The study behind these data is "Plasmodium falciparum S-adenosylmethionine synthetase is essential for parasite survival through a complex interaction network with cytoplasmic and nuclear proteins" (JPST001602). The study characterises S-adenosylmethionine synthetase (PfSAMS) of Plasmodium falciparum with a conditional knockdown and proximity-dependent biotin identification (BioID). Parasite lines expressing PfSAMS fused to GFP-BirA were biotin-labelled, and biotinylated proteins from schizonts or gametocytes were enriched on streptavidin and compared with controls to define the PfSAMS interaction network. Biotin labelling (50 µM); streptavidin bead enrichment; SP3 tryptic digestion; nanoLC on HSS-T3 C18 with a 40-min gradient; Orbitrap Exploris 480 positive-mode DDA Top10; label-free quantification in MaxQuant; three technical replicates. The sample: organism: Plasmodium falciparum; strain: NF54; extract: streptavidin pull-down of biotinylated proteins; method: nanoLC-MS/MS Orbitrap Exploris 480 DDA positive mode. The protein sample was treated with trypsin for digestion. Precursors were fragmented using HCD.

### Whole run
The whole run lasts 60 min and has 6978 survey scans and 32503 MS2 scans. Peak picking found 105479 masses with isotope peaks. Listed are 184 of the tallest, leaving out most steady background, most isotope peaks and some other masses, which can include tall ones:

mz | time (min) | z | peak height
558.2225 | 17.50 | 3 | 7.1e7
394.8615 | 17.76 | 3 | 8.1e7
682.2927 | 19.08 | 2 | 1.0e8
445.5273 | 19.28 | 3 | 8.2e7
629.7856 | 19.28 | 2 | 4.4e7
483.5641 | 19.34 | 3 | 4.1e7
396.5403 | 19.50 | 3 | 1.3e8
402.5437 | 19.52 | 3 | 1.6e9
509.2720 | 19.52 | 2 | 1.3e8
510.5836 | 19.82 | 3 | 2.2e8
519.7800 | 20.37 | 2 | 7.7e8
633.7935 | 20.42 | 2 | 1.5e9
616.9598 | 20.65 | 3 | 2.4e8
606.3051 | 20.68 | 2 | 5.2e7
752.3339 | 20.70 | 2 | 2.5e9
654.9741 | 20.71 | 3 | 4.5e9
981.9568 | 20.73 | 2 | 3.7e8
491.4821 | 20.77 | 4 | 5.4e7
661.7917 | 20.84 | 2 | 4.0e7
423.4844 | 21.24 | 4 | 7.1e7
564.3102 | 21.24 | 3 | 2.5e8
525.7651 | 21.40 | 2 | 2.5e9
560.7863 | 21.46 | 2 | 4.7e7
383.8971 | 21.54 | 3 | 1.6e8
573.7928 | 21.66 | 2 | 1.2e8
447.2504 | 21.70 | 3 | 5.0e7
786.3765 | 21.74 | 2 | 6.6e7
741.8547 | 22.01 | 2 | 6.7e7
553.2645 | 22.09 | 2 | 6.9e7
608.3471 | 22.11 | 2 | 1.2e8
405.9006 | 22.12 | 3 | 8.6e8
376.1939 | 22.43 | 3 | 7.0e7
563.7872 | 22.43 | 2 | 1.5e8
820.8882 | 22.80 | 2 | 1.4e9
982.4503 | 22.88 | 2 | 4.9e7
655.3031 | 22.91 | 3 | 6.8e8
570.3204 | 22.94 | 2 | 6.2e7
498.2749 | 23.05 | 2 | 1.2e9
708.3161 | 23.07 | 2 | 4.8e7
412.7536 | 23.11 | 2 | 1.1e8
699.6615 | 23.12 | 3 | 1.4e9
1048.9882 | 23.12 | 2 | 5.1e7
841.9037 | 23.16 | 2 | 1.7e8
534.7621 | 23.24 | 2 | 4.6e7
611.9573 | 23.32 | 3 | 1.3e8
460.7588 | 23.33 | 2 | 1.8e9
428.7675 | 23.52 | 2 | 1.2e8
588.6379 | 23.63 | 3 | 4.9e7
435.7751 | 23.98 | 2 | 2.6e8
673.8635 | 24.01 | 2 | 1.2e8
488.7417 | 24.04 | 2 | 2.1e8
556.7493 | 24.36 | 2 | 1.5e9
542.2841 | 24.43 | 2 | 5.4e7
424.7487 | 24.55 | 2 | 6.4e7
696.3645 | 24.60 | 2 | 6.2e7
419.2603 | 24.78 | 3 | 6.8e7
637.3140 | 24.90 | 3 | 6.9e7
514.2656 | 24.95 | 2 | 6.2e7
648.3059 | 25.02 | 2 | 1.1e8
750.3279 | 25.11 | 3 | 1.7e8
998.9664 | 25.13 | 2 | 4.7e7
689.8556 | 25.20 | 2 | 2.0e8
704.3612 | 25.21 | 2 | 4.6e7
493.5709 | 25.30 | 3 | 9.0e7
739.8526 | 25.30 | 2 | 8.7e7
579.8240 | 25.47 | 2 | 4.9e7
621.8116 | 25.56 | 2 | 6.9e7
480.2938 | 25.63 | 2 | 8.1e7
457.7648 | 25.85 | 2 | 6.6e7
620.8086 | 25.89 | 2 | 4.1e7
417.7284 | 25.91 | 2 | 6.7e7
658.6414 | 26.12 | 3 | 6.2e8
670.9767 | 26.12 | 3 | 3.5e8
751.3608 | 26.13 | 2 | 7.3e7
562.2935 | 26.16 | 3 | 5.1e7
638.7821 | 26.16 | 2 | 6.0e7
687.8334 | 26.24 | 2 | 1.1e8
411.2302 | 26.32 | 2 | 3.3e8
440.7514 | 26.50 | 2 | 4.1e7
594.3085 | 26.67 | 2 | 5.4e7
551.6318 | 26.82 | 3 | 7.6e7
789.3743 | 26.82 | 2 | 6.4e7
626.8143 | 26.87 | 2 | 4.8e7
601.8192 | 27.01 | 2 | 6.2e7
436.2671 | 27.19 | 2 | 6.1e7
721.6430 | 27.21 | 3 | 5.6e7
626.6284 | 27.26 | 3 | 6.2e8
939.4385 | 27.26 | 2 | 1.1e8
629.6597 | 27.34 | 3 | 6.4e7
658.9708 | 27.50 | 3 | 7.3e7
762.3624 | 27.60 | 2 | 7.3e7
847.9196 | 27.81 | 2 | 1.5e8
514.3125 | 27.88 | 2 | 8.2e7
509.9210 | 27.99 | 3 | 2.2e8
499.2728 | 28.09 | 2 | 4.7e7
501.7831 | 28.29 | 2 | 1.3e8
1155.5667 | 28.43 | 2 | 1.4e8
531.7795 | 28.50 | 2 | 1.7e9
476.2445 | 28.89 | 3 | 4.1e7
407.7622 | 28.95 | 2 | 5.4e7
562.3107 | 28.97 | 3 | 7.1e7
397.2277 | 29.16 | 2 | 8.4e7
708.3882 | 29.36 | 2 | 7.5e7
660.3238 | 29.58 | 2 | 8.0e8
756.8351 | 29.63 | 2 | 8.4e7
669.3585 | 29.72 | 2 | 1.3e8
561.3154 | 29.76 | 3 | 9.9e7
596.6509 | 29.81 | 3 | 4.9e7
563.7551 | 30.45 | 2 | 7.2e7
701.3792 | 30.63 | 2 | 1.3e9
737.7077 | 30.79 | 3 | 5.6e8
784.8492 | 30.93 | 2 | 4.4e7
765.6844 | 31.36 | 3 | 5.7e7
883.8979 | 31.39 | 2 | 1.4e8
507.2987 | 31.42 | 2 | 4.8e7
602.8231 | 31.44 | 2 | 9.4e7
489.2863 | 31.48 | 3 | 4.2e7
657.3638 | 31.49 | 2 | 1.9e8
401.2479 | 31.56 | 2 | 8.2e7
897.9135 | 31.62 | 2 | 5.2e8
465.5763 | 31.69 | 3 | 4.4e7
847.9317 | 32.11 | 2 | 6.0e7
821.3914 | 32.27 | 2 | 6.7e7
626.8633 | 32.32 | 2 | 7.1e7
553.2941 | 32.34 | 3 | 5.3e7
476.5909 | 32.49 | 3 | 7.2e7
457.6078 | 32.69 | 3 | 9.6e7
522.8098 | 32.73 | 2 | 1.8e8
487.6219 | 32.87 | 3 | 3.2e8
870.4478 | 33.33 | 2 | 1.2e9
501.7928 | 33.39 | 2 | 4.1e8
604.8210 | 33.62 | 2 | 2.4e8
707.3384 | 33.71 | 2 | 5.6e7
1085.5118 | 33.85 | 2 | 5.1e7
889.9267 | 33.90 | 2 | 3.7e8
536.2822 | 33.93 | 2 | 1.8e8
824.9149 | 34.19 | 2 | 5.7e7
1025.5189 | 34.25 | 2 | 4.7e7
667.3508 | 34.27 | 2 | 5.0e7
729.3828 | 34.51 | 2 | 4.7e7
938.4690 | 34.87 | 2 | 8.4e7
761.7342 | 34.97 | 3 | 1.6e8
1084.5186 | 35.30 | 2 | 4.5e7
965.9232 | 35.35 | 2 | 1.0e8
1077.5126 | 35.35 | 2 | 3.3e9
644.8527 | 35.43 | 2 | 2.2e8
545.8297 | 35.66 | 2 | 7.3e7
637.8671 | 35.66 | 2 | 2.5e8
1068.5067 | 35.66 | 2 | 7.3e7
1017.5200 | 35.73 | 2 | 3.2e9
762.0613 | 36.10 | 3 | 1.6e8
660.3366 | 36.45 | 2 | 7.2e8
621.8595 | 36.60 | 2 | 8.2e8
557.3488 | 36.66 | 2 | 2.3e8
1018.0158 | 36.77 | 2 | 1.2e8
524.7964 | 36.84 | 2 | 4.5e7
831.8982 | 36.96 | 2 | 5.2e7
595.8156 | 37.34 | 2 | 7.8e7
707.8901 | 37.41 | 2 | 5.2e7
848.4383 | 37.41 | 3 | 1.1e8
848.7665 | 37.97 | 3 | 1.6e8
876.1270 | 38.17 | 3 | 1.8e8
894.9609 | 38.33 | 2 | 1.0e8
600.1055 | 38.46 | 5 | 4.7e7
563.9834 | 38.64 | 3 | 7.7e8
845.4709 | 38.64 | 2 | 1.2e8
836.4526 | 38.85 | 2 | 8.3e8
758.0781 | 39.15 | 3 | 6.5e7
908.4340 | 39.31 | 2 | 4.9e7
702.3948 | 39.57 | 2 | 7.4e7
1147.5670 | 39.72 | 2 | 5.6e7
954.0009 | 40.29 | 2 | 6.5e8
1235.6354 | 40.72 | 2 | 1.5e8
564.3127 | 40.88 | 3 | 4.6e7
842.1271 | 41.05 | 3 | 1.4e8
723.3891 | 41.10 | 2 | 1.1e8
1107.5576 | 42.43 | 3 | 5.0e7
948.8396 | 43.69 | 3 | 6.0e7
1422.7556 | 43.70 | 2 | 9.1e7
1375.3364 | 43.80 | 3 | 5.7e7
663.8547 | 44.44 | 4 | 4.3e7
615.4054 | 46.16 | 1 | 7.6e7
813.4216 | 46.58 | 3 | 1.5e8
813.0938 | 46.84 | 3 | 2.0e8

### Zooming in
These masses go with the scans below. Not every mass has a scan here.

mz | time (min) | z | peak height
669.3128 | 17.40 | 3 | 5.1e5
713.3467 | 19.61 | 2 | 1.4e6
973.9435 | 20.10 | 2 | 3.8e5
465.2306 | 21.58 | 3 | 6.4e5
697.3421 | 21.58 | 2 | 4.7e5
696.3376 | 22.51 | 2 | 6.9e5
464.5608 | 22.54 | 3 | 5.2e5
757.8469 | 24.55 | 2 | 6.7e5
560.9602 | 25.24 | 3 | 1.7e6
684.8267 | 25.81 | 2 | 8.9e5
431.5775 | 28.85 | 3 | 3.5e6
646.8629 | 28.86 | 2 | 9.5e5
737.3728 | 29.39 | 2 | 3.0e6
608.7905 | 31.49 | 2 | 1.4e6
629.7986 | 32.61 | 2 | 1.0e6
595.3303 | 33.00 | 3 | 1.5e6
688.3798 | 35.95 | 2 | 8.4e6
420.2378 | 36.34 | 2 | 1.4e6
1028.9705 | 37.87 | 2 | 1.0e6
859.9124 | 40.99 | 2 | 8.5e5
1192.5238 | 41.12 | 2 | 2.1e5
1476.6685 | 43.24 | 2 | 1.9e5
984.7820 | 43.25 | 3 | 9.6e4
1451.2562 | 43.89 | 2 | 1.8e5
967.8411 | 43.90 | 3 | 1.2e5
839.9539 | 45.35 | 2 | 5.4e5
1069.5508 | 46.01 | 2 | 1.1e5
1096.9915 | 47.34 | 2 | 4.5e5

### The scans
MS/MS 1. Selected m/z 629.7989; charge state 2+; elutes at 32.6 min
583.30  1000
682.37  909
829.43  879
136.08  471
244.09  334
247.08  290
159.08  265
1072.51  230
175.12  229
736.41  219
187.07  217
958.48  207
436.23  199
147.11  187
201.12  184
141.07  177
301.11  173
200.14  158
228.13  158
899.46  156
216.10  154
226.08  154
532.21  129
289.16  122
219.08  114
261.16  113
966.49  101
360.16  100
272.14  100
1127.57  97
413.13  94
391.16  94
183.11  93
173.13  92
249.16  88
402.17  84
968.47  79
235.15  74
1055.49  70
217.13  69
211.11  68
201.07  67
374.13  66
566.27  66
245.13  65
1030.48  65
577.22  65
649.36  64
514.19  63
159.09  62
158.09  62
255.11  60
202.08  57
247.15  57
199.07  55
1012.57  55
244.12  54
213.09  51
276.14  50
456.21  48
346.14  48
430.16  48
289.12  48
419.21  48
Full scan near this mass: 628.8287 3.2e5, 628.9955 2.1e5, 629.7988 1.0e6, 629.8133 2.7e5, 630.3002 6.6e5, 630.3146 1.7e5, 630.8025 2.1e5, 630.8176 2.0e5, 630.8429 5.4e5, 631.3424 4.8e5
Match: GENEFVFFNR
Chance of being right: 99%
Fragment assignments: y1-NH3 = 158.09, a2 = 159.08, y1 = 175.12, b2 = 187.07, int(EN-CO) = 216.10, int(EN-H2O) = 226.08, int(EN) = 244.09, int(FV) = 247.15, y2-NH3 = 272.14, y2 = 289.16, b3 = 301.11, int(NEF) = 391.16, b4-NH3 = 413.13, y3-NH3 = 419.21, b4 = 430.16, y3 = 436.23, y4-NH3 = 566.27, b5 = 577.22, y4 = 583.30, y5 = 682.37, y6 = 829.43, y7 = 958.48, y8-NH3 = 1055.49, y8 = 1072.51

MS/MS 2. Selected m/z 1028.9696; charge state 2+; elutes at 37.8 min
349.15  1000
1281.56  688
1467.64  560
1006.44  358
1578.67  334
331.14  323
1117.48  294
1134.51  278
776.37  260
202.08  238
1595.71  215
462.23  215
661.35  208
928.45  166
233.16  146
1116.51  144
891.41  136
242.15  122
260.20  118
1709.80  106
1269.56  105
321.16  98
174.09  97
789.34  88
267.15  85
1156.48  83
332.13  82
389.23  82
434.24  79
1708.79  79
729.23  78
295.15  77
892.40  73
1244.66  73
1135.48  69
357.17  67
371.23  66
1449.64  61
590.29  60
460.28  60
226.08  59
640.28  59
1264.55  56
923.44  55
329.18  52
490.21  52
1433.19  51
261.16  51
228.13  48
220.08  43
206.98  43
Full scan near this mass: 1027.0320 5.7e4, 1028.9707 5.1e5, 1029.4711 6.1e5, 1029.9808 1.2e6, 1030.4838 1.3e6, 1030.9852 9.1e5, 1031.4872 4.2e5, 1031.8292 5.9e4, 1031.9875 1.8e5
Match: NSFIQWFQDDDSNAELK
Chance of being right: 99%
Fragment assignments: a2 = 174.09, b2 = 202.08, int(FI-CO) = 233.16, int(IQ) = 242.15, y2 = 260.20, int(FI) = 261.16, a3 = 321.16, b3-H2O = 331.14, b3-NH3 = 332.13, b3 = 349.15, y3-H2O = 371.23, y4 = 460.28, b4 = 462.23, b5 = 590.29, y6 = 661.35, b6 = 776.37, y13-H2O²⁺ = 789.34, y8 = 891.41, b7 = 923.44, y9 = 1006.44, y10-NH3 = 1117.48, y10 = 1134.51, b10-NH3 = 1264.55, b10 = 1281.56, y12-H2O = 1449.64, y12 = 1467.64, y13-NH3 = 1578.67, y13 = 1595.71, y14 = 1708.79, y14 iso1 = 1709.80

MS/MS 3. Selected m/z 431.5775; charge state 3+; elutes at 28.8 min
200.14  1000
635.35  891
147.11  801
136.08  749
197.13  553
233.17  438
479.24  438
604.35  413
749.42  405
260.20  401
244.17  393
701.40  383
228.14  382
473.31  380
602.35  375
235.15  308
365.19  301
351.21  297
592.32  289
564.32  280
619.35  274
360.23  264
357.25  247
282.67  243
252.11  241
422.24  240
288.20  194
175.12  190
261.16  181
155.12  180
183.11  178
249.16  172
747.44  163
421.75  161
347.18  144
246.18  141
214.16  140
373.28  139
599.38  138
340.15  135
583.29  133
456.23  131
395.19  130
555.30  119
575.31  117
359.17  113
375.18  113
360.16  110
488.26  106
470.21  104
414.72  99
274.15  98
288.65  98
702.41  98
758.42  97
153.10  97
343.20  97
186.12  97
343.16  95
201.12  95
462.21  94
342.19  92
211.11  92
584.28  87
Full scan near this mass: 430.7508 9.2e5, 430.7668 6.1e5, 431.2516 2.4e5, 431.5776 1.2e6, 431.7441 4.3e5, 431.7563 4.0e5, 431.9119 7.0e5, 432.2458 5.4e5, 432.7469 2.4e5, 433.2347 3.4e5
Match: NLHNLPMLNVK
Chance of being right: 99%
Fragment assignments: y1 = 147.11, a2 = 200.14, b2-NH3 = 211.11, b2 = 228.14, y2 = 246.18, int(LPM) = 342.19, y3-NH3 = 343.20, b3-H2O = 347.18, y6²⁺ = 351.21, int(MLN) = 359.17, y3 = 360.23, b3 = 365.19, int(NLPM) = 456.23, b4-NH3 = 462.21, y4 = 473.31, b4 = 479.24, int(PMLNV) = 555.30, b5 = 592.32, y5 = 604.35, y6 = 701.40

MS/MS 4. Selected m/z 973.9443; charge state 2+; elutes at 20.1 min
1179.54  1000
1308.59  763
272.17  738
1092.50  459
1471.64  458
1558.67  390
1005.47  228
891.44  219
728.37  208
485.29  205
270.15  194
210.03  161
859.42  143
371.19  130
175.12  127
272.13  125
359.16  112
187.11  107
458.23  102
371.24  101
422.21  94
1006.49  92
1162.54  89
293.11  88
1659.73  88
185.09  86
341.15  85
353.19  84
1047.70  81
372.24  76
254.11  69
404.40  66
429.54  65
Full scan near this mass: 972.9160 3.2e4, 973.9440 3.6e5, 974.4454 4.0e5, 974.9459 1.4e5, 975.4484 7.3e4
Match: VSTTSYESSNYNENVPR
Chance of being right: 99%
Fragment assignments: y1 = 175.12, b2 = 187.11, b3-H2O = 270.15, y2 = 272.17, int(YE) = 293.11, b4-H2O = 371.19, y3 = 371.24, b5-H2O = 458.23, y4 = 485.29, y6 = 728.37, y7 = 891.44, y8 = 1005.47, y9 = 1092.50, y10-NH3 = 1162.54, y10 = 1179.54, y11 = 1308.59, y12 = 1471.64, y13 = 1558.67, y14 = 1659.73

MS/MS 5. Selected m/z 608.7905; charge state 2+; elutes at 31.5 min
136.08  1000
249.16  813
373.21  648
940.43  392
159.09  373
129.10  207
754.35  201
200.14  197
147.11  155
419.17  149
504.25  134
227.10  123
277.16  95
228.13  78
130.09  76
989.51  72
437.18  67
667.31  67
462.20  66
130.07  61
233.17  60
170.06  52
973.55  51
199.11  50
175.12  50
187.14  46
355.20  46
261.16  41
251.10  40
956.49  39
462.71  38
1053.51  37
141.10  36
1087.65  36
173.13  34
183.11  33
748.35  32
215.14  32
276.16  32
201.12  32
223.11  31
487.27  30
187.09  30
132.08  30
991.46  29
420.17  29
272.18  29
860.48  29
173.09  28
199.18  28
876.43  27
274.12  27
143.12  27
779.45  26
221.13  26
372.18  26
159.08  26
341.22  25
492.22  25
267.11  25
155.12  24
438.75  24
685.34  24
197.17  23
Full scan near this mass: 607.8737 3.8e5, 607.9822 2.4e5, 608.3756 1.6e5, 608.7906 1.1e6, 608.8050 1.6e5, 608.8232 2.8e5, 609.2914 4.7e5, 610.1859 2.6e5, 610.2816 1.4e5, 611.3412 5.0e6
Match: YIWSYMPEK
Chance of being right: 99%
Fragment assignments: y1-H2O = 129.10, y1-NH3 = 130.09, immonium Y = 136.08, y1 = 147.11, immonium W = 159.09, int(PE-CO) = 199.11, int(SY-CO) = 223.11, int(PE) = 227.10, a2 = 249.16, int(SY) = 251.10, int(WS) = 274.12, y2 = 276.16, b2 = 277.16, y3-H2O = 355.20, y3 = 373.21, int(WSY-H2O) = 419.17, int(WSY) = 437.18, y7-NH3²⁺ = 462.20, y4 = 504.25, y5 = 667.31, y6 = 754.35, y7 = 940.43, y8 = 1053.51

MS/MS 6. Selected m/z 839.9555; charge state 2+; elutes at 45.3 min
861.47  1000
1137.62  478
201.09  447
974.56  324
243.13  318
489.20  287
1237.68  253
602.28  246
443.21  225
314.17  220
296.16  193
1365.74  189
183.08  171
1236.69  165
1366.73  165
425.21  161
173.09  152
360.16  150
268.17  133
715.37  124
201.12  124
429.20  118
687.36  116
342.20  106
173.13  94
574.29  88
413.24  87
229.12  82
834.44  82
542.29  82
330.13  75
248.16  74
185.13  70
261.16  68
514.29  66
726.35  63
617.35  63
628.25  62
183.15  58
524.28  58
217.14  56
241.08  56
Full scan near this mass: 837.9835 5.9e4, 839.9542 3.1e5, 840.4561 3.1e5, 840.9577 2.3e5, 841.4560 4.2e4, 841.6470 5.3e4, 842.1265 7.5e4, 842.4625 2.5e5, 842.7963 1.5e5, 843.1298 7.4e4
Match: EAIEVYLPFDEILK
Chance of being right: 99%
Fragment assignments: a2 = 173.09, b2-H2O = 183.08, int(AI) = 185.13, b2 = 201.09, int(EV-CO) = 201.12, int(EV) = 229.12, int(IE) = 243.13, b3-H2O = 296.16, b3 = 314.17, int(IEV) = 342.20, int(PFD) = 360.16, int(AIEV) = 413.24, b4-H2O = 425.21, b4 = 443.21, int(PFDE) = 489.20, a5 = 514.29, b5-H2O = 524.28, b5 = 542.29, int(PFDEI) = 602.28, y5 = 617.35, int(PFDEIL) = 715.37, y7 = 861.47, y8 = 974.56, y9 = 1137.62, y10 = 1236.69, y11 = 1365.74

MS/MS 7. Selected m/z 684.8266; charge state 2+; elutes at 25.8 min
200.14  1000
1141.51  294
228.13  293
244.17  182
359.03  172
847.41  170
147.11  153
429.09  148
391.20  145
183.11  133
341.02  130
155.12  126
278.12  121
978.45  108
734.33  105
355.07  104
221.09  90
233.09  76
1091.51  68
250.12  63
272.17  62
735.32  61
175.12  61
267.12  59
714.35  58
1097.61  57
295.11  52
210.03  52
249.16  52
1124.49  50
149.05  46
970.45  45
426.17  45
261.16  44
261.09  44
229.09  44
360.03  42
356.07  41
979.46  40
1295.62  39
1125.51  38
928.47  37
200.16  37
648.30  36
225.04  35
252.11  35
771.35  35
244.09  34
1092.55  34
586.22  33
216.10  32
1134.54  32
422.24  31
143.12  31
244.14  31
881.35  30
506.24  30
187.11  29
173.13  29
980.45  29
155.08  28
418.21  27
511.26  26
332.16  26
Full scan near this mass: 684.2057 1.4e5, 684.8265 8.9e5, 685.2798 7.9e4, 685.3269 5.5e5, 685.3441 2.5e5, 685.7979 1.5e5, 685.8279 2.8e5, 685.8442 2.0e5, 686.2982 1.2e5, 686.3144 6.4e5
Match: NIYMLNNNMNK
Chance of being right: 99%
Fragment assignments: y1 = 147.11, a2 = 200.14, b2 = 228.13, int(NN) = 229.09, y2 = 261.16, b3 = 391.20, y4 = 506.24, y6 = 734.33, y7 = 847.41, y8 = 978.45, y9-NH3 = 1124.49, y9 = 1141.51

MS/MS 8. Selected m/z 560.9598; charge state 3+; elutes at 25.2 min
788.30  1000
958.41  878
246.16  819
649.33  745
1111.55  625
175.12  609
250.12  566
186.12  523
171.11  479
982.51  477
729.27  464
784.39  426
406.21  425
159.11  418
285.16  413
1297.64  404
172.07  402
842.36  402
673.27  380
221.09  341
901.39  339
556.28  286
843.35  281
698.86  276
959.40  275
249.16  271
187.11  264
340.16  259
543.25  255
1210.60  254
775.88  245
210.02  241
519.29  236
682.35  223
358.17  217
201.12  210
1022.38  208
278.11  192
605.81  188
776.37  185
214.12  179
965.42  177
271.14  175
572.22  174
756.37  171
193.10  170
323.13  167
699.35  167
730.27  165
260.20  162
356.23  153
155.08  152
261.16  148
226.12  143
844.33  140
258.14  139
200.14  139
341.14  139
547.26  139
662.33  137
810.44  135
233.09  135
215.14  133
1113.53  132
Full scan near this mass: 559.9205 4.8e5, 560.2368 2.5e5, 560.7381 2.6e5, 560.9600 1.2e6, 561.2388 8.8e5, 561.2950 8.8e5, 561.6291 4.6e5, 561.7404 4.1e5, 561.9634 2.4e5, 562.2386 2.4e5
Match: LGNVSVEGDKYIC(cam)VK
Chance of being right: 99%
Fragment assignments: b2 = 171.11, int(GNV) = 271.14, b3 = 285.16, y3 = 406.21, y4 = 519.29, y9-H2O²⁺ = 547.26, y9²⁺ = 556.28, y10²⁺ = 605.81, y11²⁺ = 649.33, y5 = 682.35, y12²⁺ = 698.86, y14-NH3²⁺ = 775.88, y14²⁺ = 784.39, y6 = 810.44, y8 = 982.51, y9 = 1111.55, y10 = 1210.60, y11 = 1297.64

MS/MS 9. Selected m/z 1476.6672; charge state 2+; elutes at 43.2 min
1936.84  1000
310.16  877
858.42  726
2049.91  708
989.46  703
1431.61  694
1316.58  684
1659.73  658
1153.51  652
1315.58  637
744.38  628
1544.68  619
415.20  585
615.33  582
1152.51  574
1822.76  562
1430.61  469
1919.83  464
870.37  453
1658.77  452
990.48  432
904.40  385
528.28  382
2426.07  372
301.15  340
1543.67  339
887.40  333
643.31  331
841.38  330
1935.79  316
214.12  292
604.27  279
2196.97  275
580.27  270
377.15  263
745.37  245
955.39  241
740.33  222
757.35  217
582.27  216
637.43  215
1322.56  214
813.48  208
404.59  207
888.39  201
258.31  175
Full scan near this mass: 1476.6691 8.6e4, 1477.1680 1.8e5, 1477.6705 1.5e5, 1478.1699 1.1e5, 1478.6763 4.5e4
Match: SNVNLDNFLNYDIDYYMNEK(bio)NK
Chance of being right: 90%
Fragment assignments: int(NV) = 214.12, b3 = 301.15, int(DNF) = 377.15, b4 = 415.20, b5 = 528.28, y3 = 615.33, b6 = 643.31, b7-NH3 = 740.33, y4 = 744.38, b7 = 757.35, y5-NH3 = 841.38, y5 = 858.42, b8-NH3 = 887.40, b8 = 904.40, y6 = 989.46, y7 = 1152.51, y7 iso1 = 1153.51, y8 = 1315.58, y8 iso1 = 1316.58, y9 = 1430.61, y9 iso1 = 1431.61, y10 = 1543.67, y10 iso1 = 1544.68

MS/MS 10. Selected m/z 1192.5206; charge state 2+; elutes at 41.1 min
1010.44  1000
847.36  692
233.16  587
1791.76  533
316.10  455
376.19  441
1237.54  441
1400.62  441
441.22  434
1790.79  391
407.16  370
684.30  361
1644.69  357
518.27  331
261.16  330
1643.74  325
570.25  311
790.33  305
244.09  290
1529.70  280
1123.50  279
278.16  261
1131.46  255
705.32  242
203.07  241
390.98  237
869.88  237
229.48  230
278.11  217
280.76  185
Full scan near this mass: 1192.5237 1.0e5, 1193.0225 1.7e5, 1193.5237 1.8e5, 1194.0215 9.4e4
Match: LFDSMFNEYNIYYNEYMK
Chance of being right: 99%
Fragment assignments: a2 = 233.16, b2 = 261.16, int(YN) = 278.11, b3 = 376.19, y3 = 441.22, y4 = 570.25, y5 = 684.30, y6 = 847.36, y7 = 1010.44, y8 = 1123.50, y9 = 1237.54, y10 = 1400.62, y13 = 1790.79

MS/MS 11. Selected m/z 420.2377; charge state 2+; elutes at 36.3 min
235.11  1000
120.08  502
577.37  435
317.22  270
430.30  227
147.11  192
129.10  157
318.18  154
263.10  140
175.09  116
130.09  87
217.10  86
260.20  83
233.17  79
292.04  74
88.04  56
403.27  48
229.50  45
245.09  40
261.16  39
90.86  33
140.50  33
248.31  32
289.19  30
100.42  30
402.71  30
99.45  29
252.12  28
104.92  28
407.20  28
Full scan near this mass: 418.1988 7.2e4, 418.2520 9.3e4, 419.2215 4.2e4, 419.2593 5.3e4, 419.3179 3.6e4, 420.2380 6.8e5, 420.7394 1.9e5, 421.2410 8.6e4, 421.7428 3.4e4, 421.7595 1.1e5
Match: DFFLGLK
Chance of being right: 99%
Fragment assignments: a1 = 88.04, immonium F = 120.08, y1-H2O = 129.10, y1-NH3 = 130.09, y1 = 147.11, a2 = 235.11, b2-H2O = 245.09, y2 = 260.20, b2 = 263.10, y3 = 317.22, int(FLG) = 318.18, y4 = 430.30, y5 = 577.37

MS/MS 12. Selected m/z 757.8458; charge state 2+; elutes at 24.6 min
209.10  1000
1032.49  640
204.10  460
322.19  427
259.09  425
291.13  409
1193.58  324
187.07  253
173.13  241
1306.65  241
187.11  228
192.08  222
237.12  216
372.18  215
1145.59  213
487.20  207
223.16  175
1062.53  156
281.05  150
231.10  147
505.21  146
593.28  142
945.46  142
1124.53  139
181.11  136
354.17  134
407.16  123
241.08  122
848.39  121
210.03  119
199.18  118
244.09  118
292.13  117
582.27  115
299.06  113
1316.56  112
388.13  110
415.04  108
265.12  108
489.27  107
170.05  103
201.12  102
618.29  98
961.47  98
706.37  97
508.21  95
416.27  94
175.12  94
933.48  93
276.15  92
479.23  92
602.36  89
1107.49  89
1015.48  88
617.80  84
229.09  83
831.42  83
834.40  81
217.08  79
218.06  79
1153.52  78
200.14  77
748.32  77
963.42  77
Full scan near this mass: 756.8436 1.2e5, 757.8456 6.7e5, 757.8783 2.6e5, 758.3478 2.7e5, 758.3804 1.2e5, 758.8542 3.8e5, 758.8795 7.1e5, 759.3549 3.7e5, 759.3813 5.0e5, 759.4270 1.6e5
Match: C(cam)GSTVITDQYVSGQ
Chance of being right: 90%
Fragment assignments: y2-NH3 = 187.07, y2 = 204.10, b2 = 218.06, y3 = 291.13, b4-H2O = 388.13, int(DQY) = 407.16, b5-H2O = 487.20, b5 = 505.21, int(TDQY) = 508.21, b6 = 618.29, b10-H2O = 1107.49, y11-NH3 = 1193.58

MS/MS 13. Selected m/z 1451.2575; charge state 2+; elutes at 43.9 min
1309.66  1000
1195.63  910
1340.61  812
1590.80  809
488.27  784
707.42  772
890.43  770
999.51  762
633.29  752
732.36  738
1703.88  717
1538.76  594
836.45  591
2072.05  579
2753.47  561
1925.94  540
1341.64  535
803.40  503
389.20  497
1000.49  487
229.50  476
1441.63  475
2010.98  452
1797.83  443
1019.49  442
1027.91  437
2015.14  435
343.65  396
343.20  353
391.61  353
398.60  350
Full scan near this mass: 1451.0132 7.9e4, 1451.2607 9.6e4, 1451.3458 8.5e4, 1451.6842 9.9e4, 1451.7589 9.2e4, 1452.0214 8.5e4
Match: STSLVIDIGYNSLDINPVYEGYVLQK at M+1
Chance of being right: 90%
Fragment assignments: b4 = 389.20, b5 = 488.27, y7 = 836.45, y8 = 999.51, y10 = 1195.63, y11 = 1309.66

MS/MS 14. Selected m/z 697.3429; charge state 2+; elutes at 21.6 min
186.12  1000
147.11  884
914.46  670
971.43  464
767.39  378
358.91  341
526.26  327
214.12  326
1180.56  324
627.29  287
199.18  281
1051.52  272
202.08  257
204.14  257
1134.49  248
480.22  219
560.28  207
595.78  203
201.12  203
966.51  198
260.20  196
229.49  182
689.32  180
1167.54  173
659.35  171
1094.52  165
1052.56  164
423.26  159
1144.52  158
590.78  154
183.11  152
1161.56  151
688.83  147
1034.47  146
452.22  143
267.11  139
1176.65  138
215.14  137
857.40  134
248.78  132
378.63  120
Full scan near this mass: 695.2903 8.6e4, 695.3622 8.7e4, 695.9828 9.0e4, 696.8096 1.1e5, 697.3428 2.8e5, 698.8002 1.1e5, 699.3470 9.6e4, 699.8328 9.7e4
Match: NVEHFSQEYIK
Chance of being right: 99%
Fragment assignments: y1 = 147.11, a2 = 186.12, b2 = 214.12, y2 = 260.20, int(EH) = 267.11, y3 = 423.26, b4 = 480.22, y8²⁺ = 526.26, y9²⁺ = 590.78, b5 = 627.29, precursor-NH3²⁺ = 688.83, y6 = 767.39, y7 = 914.46, b8 = 971.43, y8 = 1051.52, b9 = 1134.49, y9 = 1180.56

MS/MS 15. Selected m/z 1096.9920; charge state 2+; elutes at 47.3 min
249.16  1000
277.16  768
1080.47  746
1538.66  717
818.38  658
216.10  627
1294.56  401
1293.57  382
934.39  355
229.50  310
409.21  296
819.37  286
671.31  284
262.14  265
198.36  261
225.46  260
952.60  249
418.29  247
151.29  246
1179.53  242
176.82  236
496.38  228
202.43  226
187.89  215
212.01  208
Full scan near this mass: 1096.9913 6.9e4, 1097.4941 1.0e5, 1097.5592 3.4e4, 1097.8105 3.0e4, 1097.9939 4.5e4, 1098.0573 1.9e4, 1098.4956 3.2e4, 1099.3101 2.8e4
Match: YLSQYNMNVFDFFDFDK
Chance of being right: 99%
Fragment assignments: int(SQ) = 216.10, a2 = 249.16, y2 = 262.14, b2 = 277.16, y3 = 409.21, y5 = 671.31, y6 = 818.38, y8 = 1080.47, y9 = 1179.53, y10 = 1293.57, y12 = 1538.66

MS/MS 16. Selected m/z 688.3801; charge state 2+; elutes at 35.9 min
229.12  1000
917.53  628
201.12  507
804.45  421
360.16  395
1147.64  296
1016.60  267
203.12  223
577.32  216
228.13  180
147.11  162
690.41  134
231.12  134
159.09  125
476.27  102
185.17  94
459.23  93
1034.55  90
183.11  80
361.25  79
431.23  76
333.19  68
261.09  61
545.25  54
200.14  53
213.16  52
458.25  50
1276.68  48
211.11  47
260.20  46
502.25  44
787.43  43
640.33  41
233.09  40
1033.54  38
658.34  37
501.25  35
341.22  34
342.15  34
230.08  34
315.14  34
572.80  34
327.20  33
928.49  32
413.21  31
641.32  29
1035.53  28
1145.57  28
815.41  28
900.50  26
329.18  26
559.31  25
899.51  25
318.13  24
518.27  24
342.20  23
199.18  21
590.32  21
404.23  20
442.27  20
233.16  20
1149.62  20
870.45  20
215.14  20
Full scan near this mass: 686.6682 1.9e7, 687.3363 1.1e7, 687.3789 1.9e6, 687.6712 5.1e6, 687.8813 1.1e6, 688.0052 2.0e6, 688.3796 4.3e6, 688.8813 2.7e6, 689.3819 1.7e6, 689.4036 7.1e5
Match: VEMVINITDTLK
Chance of being right: 99%
Fragment assignments: y1 = 147.11, int(VI-CO) = 185.17, int(IN-CO) = 200.14, a2 = 201.12, int(MV-CO) = 203.12, b2-H2O = 211.11, int(VI) = 213.16, int(IT) = 215.14, int(IN) = 228.13, b2 = 229.12, int(MV) = 231.12, int(EM-CO) = 233.09, y2 = 260.20, int(EM) = 261.09, int(TDT) = 318.13, int(VIN) = 327.20, int(NIT) = 329.18, int(INI) = 341.22, b3-H2O = 342.15, b3 = 360.16, y3 = 361.25, a4 = 431.23, int(INIT) = 442.27, b4 = 459.23, y4 = 476.27, y5-H2O = 559.31, y5 = 577.32, y6 = 690.41, y7-NH3 = 787.43, y7 = 804.45, y8 = 917.53, y9 = 1016.60, y10 = 1147.64, y11 = 1276.68

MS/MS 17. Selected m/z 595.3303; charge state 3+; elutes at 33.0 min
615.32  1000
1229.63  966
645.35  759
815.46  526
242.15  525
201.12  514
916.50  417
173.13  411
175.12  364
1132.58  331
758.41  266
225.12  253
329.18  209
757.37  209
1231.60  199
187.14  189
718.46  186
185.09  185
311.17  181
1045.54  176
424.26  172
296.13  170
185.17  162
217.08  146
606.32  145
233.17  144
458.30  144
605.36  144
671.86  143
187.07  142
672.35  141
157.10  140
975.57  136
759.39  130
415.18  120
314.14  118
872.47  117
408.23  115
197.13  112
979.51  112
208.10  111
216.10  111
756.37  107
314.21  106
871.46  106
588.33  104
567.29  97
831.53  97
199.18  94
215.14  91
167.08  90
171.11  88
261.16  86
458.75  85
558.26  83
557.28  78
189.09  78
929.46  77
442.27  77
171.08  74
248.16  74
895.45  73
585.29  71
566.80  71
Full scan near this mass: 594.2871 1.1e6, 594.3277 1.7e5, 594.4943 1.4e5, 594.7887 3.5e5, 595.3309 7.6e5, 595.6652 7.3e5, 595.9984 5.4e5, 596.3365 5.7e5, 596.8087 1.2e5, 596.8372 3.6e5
Match: LQSLLPSETGLGYLHR
Chance of being right: 99%
Fragment assignments: int(PS-CO) = 157.10, int(PS-H2O) = 167.08, int(GL) = 171.11, int(SL-CO) = 173.13, y1 = 175.12, int(PS) = 185.09, int(SE-CO) = 189.09, int(SL) = 201.12, int(QS) = 216.10, int(SE) = 217.08, b2-NH3 = 225.12, b2 = 242.15, int(PSE-H2O) = 296.13, b3-H2O = 311.17, int(PSE) = 314.14, int(SLL) = 314.21, b3 = 329.18, y7²⁺ = 408.23, int(PSET) = 415.18, b4-H2O = 424.26, b4 = 442.27, y8²⁺ = 458.75, y10²⁺ = 566.80, y4 = 588.33, y11-H2O²⁺ = 606.32, y11²⁺ = 615.32, y5 = 645.35, y12²⁺ = 671.86, y7 = 815.46, y8 = 916.50, y9 = 1045.54, y10 = 1132.58, y11 = 1229.63

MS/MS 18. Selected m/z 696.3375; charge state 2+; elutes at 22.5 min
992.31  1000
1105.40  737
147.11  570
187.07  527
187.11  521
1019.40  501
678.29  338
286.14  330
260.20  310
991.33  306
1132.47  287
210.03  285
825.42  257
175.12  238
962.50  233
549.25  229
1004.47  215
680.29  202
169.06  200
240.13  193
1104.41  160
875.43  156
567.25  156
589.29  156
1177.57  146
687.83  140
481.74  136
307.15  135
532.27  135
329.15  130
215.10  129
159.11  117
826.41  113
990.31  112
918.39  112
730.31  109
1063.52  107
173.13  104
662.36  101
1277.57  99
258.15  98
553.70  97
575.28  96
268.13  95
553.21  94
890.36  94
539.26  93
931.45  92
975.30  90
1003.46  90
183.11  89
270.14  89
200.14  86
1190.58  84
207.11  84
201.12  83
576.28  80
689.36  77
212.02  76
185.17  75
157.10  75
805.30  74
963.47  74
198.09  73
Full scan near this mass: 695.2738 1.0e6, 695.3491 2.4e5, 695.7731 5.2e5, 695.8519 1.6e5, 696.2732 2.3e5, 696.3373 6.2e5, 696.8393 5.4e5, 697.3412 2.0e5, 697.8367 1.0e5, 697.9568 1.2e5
Match: DVNTHYC(cam)EIIK
Chance of being right: 99%
Fragment assignments: y1 = 147.11, a2 = 187.11, b2 = 215.10, y2 = 260.20, b3 = 329.15, y7²⁺ = 481.74, y8²⁺ = 532.27, b5-H2O = 549.25, b5 = 567.25, y9²⁺ = 589.29, y5 = 662.36, precursor-NH3²⁺ = 687.83, b6 = 730.31, y6 = 825.42, b7 = 890.36, b8 = 1019.40, y8 = 1063.52, b9 = 1132.47, y9 = 1177.57

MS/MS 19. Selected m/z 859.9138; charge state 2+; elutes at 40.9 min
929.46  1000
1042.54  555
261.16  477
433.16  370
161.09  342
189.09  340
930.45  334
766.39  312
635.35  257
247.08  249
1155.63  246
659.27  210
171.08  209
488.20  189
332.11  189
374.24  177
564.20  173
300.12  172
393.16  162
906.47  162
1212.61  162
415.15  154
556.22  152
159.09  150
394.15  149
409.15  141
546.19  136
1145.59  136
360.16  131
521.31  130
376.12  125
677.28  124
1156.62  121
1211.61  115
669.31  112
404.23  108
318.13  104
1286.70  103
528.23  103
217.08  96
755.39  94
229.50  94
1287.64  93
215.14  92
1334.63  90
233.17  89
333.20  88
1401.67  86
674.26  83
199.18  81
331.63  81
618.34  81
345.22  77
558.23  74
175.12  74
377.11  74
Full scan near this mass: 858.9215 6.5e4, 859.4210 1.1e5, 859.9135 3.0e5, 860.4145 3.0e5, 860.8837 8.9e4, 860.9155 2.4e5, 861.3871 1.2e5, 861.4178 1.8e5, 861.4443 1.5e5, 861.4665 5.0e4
Match: TSEDMLIYMNFLNK
Chance of being right: 99%
Fragment assignments: a2 = 161.09, b2-H2O = 171.08, b2 = 189.09, int(SE) = 217.08, int(DM) = 247.08, y2 = 261.16, b3-H2O = 300.12, b3 = 318.13, int(SED) = 332.11, int(DML) = 360.16, y3 = 374.24, int(MNF) = 393.16, int(YMN) = 409.15, b4-H2O = 415.15, b4 = 433.16, y4 = 521.31, b5-H2O = 546.19, int(YMNF) = 556.22, b5 = 564.20, y5 = 635.35, b6-H2O = 659.27, b6 = 677.28, y6 = 766.39, y7 = 929.46, y8 = 1042.54, y9 = 1155.63, y11 = 1401.67

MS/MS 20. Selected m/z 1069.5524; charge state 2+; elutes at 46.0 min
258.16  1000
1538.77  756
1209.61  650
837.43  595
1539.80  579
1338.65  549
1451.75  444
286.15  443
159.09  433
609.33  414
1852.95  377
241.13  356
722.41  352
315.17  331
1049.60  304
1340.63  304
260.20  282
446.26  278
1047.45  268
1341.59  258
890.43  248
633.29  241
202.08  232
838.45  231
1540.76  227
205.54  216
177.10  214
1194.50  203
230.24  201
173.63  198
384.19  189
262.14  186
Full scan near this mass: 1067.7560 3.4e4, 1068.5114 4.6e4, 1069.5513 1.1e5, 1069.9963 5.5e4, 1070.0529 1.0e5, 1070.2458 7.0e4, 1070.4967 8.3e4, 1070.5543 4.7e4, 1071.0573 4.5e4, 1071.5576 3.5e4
Match: WVSNLSLEC(cam)IVDIYGEIK
Chance of being right: 99%
Fragment assignments: immonium W = 159.09, int(SN) = 202.08, a2 = 258.16, y2 = 260.20, b2 = 286.15, int(SNL) = 315.17, y4 = 446.26, y5 = 609.33, y6 = 722.41, y7 = 837.43, y9 = 1049.60, y10 = 1209.61, y11 = 1338.65, y12 = 1451.75, y13 = 1538.77, y16 = 1852.95

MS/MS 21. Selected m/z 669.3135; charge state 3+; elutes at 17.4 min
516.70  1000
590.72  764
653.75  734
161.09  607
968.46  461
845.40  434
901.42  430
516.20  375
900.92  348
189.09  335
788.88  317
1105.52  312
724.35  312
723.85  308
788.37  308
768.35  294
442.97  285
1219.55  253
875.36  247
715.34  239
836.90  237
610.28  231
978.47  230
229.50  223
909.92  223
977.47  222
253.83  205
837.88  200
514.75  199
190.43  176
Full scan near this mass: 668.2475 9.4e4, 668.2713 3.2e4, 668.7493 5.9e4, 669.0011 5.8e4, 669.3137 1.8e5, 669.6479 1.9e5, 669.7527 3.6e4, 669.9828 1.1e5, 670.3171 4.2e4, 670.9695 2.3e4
Match: TSQNENINHSLNDQTYK
Chance of being right: 99%
Fragment assignments: a2 = 161.09, b2 = 189.09, y10²⁺ = 610.28, y12-NH3²⁺ = 715.34, y12²⁺ = 723.85, y12²⁺ iso1 = 724.35, y6 = 768.35, y13²⁺ = 788.37, y14-NH3²⁺ = 836.90, y14²⁺ = 845.40, y15-NH3²⁺ = 900.92, b8 = 901.42, y8 = 968.46, y9 = 1105.52, y10 = 1219.55

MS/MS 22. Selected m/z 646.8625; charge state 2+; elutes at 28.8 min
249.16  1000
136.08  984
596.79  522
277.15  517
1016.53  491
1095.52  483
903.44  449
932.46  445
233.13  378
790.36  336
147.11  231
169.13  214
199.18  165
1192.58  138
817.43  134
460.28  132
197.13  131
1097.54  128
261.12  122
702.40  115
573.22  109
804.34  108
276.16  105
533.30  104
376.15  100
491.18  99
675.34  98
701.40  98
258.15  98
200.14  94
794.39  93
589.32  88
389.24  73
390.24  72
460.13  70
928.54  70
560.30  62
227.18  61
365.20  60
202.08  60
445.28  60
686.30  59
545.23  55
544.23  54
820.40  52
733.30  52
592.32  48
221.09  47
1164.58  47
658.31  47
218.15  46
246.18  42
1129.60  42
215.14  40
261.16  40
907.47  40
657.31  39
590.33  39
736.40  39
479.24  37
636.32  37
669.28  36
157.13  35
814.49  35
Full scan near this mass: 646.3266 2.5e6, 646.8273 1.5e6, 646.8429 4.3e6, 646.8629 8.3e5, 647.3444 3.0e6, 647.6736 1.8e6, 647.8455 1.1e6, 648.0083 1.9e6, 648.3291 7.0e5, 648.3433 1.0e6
Same neutral mass as scan 3, in a different charge state and at about the same time. Recurring here: that scan's b3, b4, b5, y1, y2 and y6.
Match: NLHNLPMLNVK
Chance of being right: 90%
Fragment assignments: y1 = 147.11, a2 = 200.14, y2 = 246.18, b3 = 365.20, b4 = 479.24, y9²⁺ = 533.30, b5 = 592.32, y6 = 701.40, y7 = 814.49, b7 = 820.40, y8 = 928.54, b10-NH3 = 1129.60
Apparently also in the isolation window: VPYDDLEALEK [z=2] - b2 = 197.13, y2 = 276.16, y3 = 389.24, y4 = 460.28, y5 = 589.32, y6 = 702.40, y7 = 817.43, y8 = 932.46, y9 = 1095.52, y10 = 1192.58

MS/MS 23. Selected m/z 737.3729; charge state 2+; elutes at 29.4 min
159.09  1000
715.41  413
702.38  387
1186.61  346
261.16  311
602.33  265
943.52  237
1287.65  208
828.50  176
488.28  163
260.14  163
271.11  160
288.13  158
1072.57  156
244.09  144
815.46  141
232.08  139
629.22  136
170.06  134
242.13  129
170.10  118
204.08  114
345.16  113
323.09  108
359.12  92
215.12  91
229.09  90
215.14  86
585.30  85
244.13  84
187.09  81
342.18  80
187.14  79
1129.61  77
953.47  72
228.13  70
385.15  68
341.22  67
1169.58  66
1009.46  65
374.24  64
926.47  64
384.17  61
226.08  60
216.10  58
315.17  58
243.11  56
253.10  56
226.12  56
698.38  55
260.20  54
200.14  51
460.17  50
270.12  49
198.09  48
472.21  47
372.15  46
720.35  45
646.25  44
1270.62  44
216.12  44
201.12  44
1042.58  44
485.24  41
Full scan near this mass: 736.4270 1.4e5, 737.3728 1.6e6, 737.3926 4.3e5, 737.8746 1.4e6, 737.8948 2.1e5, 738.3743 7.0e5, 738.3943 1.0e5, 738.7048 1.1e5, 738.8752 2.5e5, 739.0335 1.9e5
Match: WTNEDILNNINK
Chance of being right: 99%
Fragment assignments: immonium W = 159.09, int(LN-CO) = 200.14, int(TN) = 216.10, int(NE-H2O) = 226.08, int(LN) = 228.13, int(NN) = 229.09, int(NE) = 244.09, y2-NH3 = 244.13, a2 = 260.14, y2 = 261.16, b2-H2O = 270.12, b2 = 288.13, int(ILN) = 341.22, int(LNN) = 342.18, int(NED) = 359.12, y3 = 374.24, b3-H2O = 384.17, b3-NH3 = 385.15, int(TNED) = 460.17, int(NEDI) = 472.21, y4 = 488.28, y5-NH3 = 585.30, y5 = 602.33, b5-NH3 = 629.22, b5 = 646.25, y6-NH3 = 698.38, y6 = 715.41, y7 = 828.50, y8 = 943.52, y9 = 1072.57, y10-NH3 = 1169.58, y10 = 1186.61, y11-NH3 = 1270.62, y11 = 1287.65

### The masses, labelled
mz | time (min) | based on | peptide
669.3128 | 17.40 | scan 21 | TSQNENINHSLNDQTYK
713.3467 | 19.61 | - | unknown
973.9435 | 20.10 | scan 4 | VSTTSYESSNYNENVPR
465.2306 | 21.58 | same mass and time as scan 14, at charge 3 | NVEHFSQEYIK
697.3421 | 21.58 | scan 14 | NVEHFSQEYIK
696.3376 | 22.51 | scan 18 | DVNTHYC(cam)EIIK
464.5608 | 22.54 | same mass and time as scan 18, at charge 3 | DVNTHYC(cam)EIIK
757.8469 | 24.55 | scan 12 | C(cam)GSTVITDQYVSGQ
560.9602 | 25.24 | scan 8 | LGNVSVEGDKYIC(cam)VK
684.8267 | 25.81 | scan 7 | NIYMLNNNMNK
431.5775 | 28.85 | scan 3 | NLHNLPMLNVK
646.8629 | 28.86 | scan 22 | NLHNLPMLNVK
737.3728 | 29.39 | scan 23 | WTNEDILNNINK
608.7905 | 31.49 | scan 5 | YIWSYMPEK
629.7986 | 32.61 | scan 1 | GENEFVFFNR
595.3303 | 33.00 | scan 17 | LQSLLPSETGLGYLHR
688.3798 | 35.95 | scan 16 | VEMVINITDTLK
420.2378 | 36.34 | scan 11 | DFFLGLK
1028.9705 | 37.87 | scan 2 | NSFIQWFQDDDSNAELK
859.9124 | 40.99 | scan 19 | TSEDMLIYMNFLNK
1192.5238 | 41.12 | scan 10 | LFDSMFNEYNIYYNEYMK
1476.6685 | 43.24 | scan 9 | SNVNLDNFLNYDIDYYMNEK(bio)NK
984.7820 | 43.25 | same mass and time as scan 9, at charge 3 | SNVNLDNFLNYDIDYYMNEK(bio)NK
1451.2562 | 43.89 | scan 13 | STSLVIDIGYNSLDINPVYEGYVLQK at M+1
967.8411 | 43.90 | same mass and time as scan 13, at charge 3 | STSLVIDIGYNSLDINPVYEGYVLQK at M+1
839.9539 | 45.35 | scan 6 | EAIEVYLPFDEILK
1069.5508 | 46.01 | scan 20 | WVSNLSLEC(cam)IVDIYGEIK
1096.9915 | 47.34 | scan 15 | YLSQYNMNVFDFFDFDK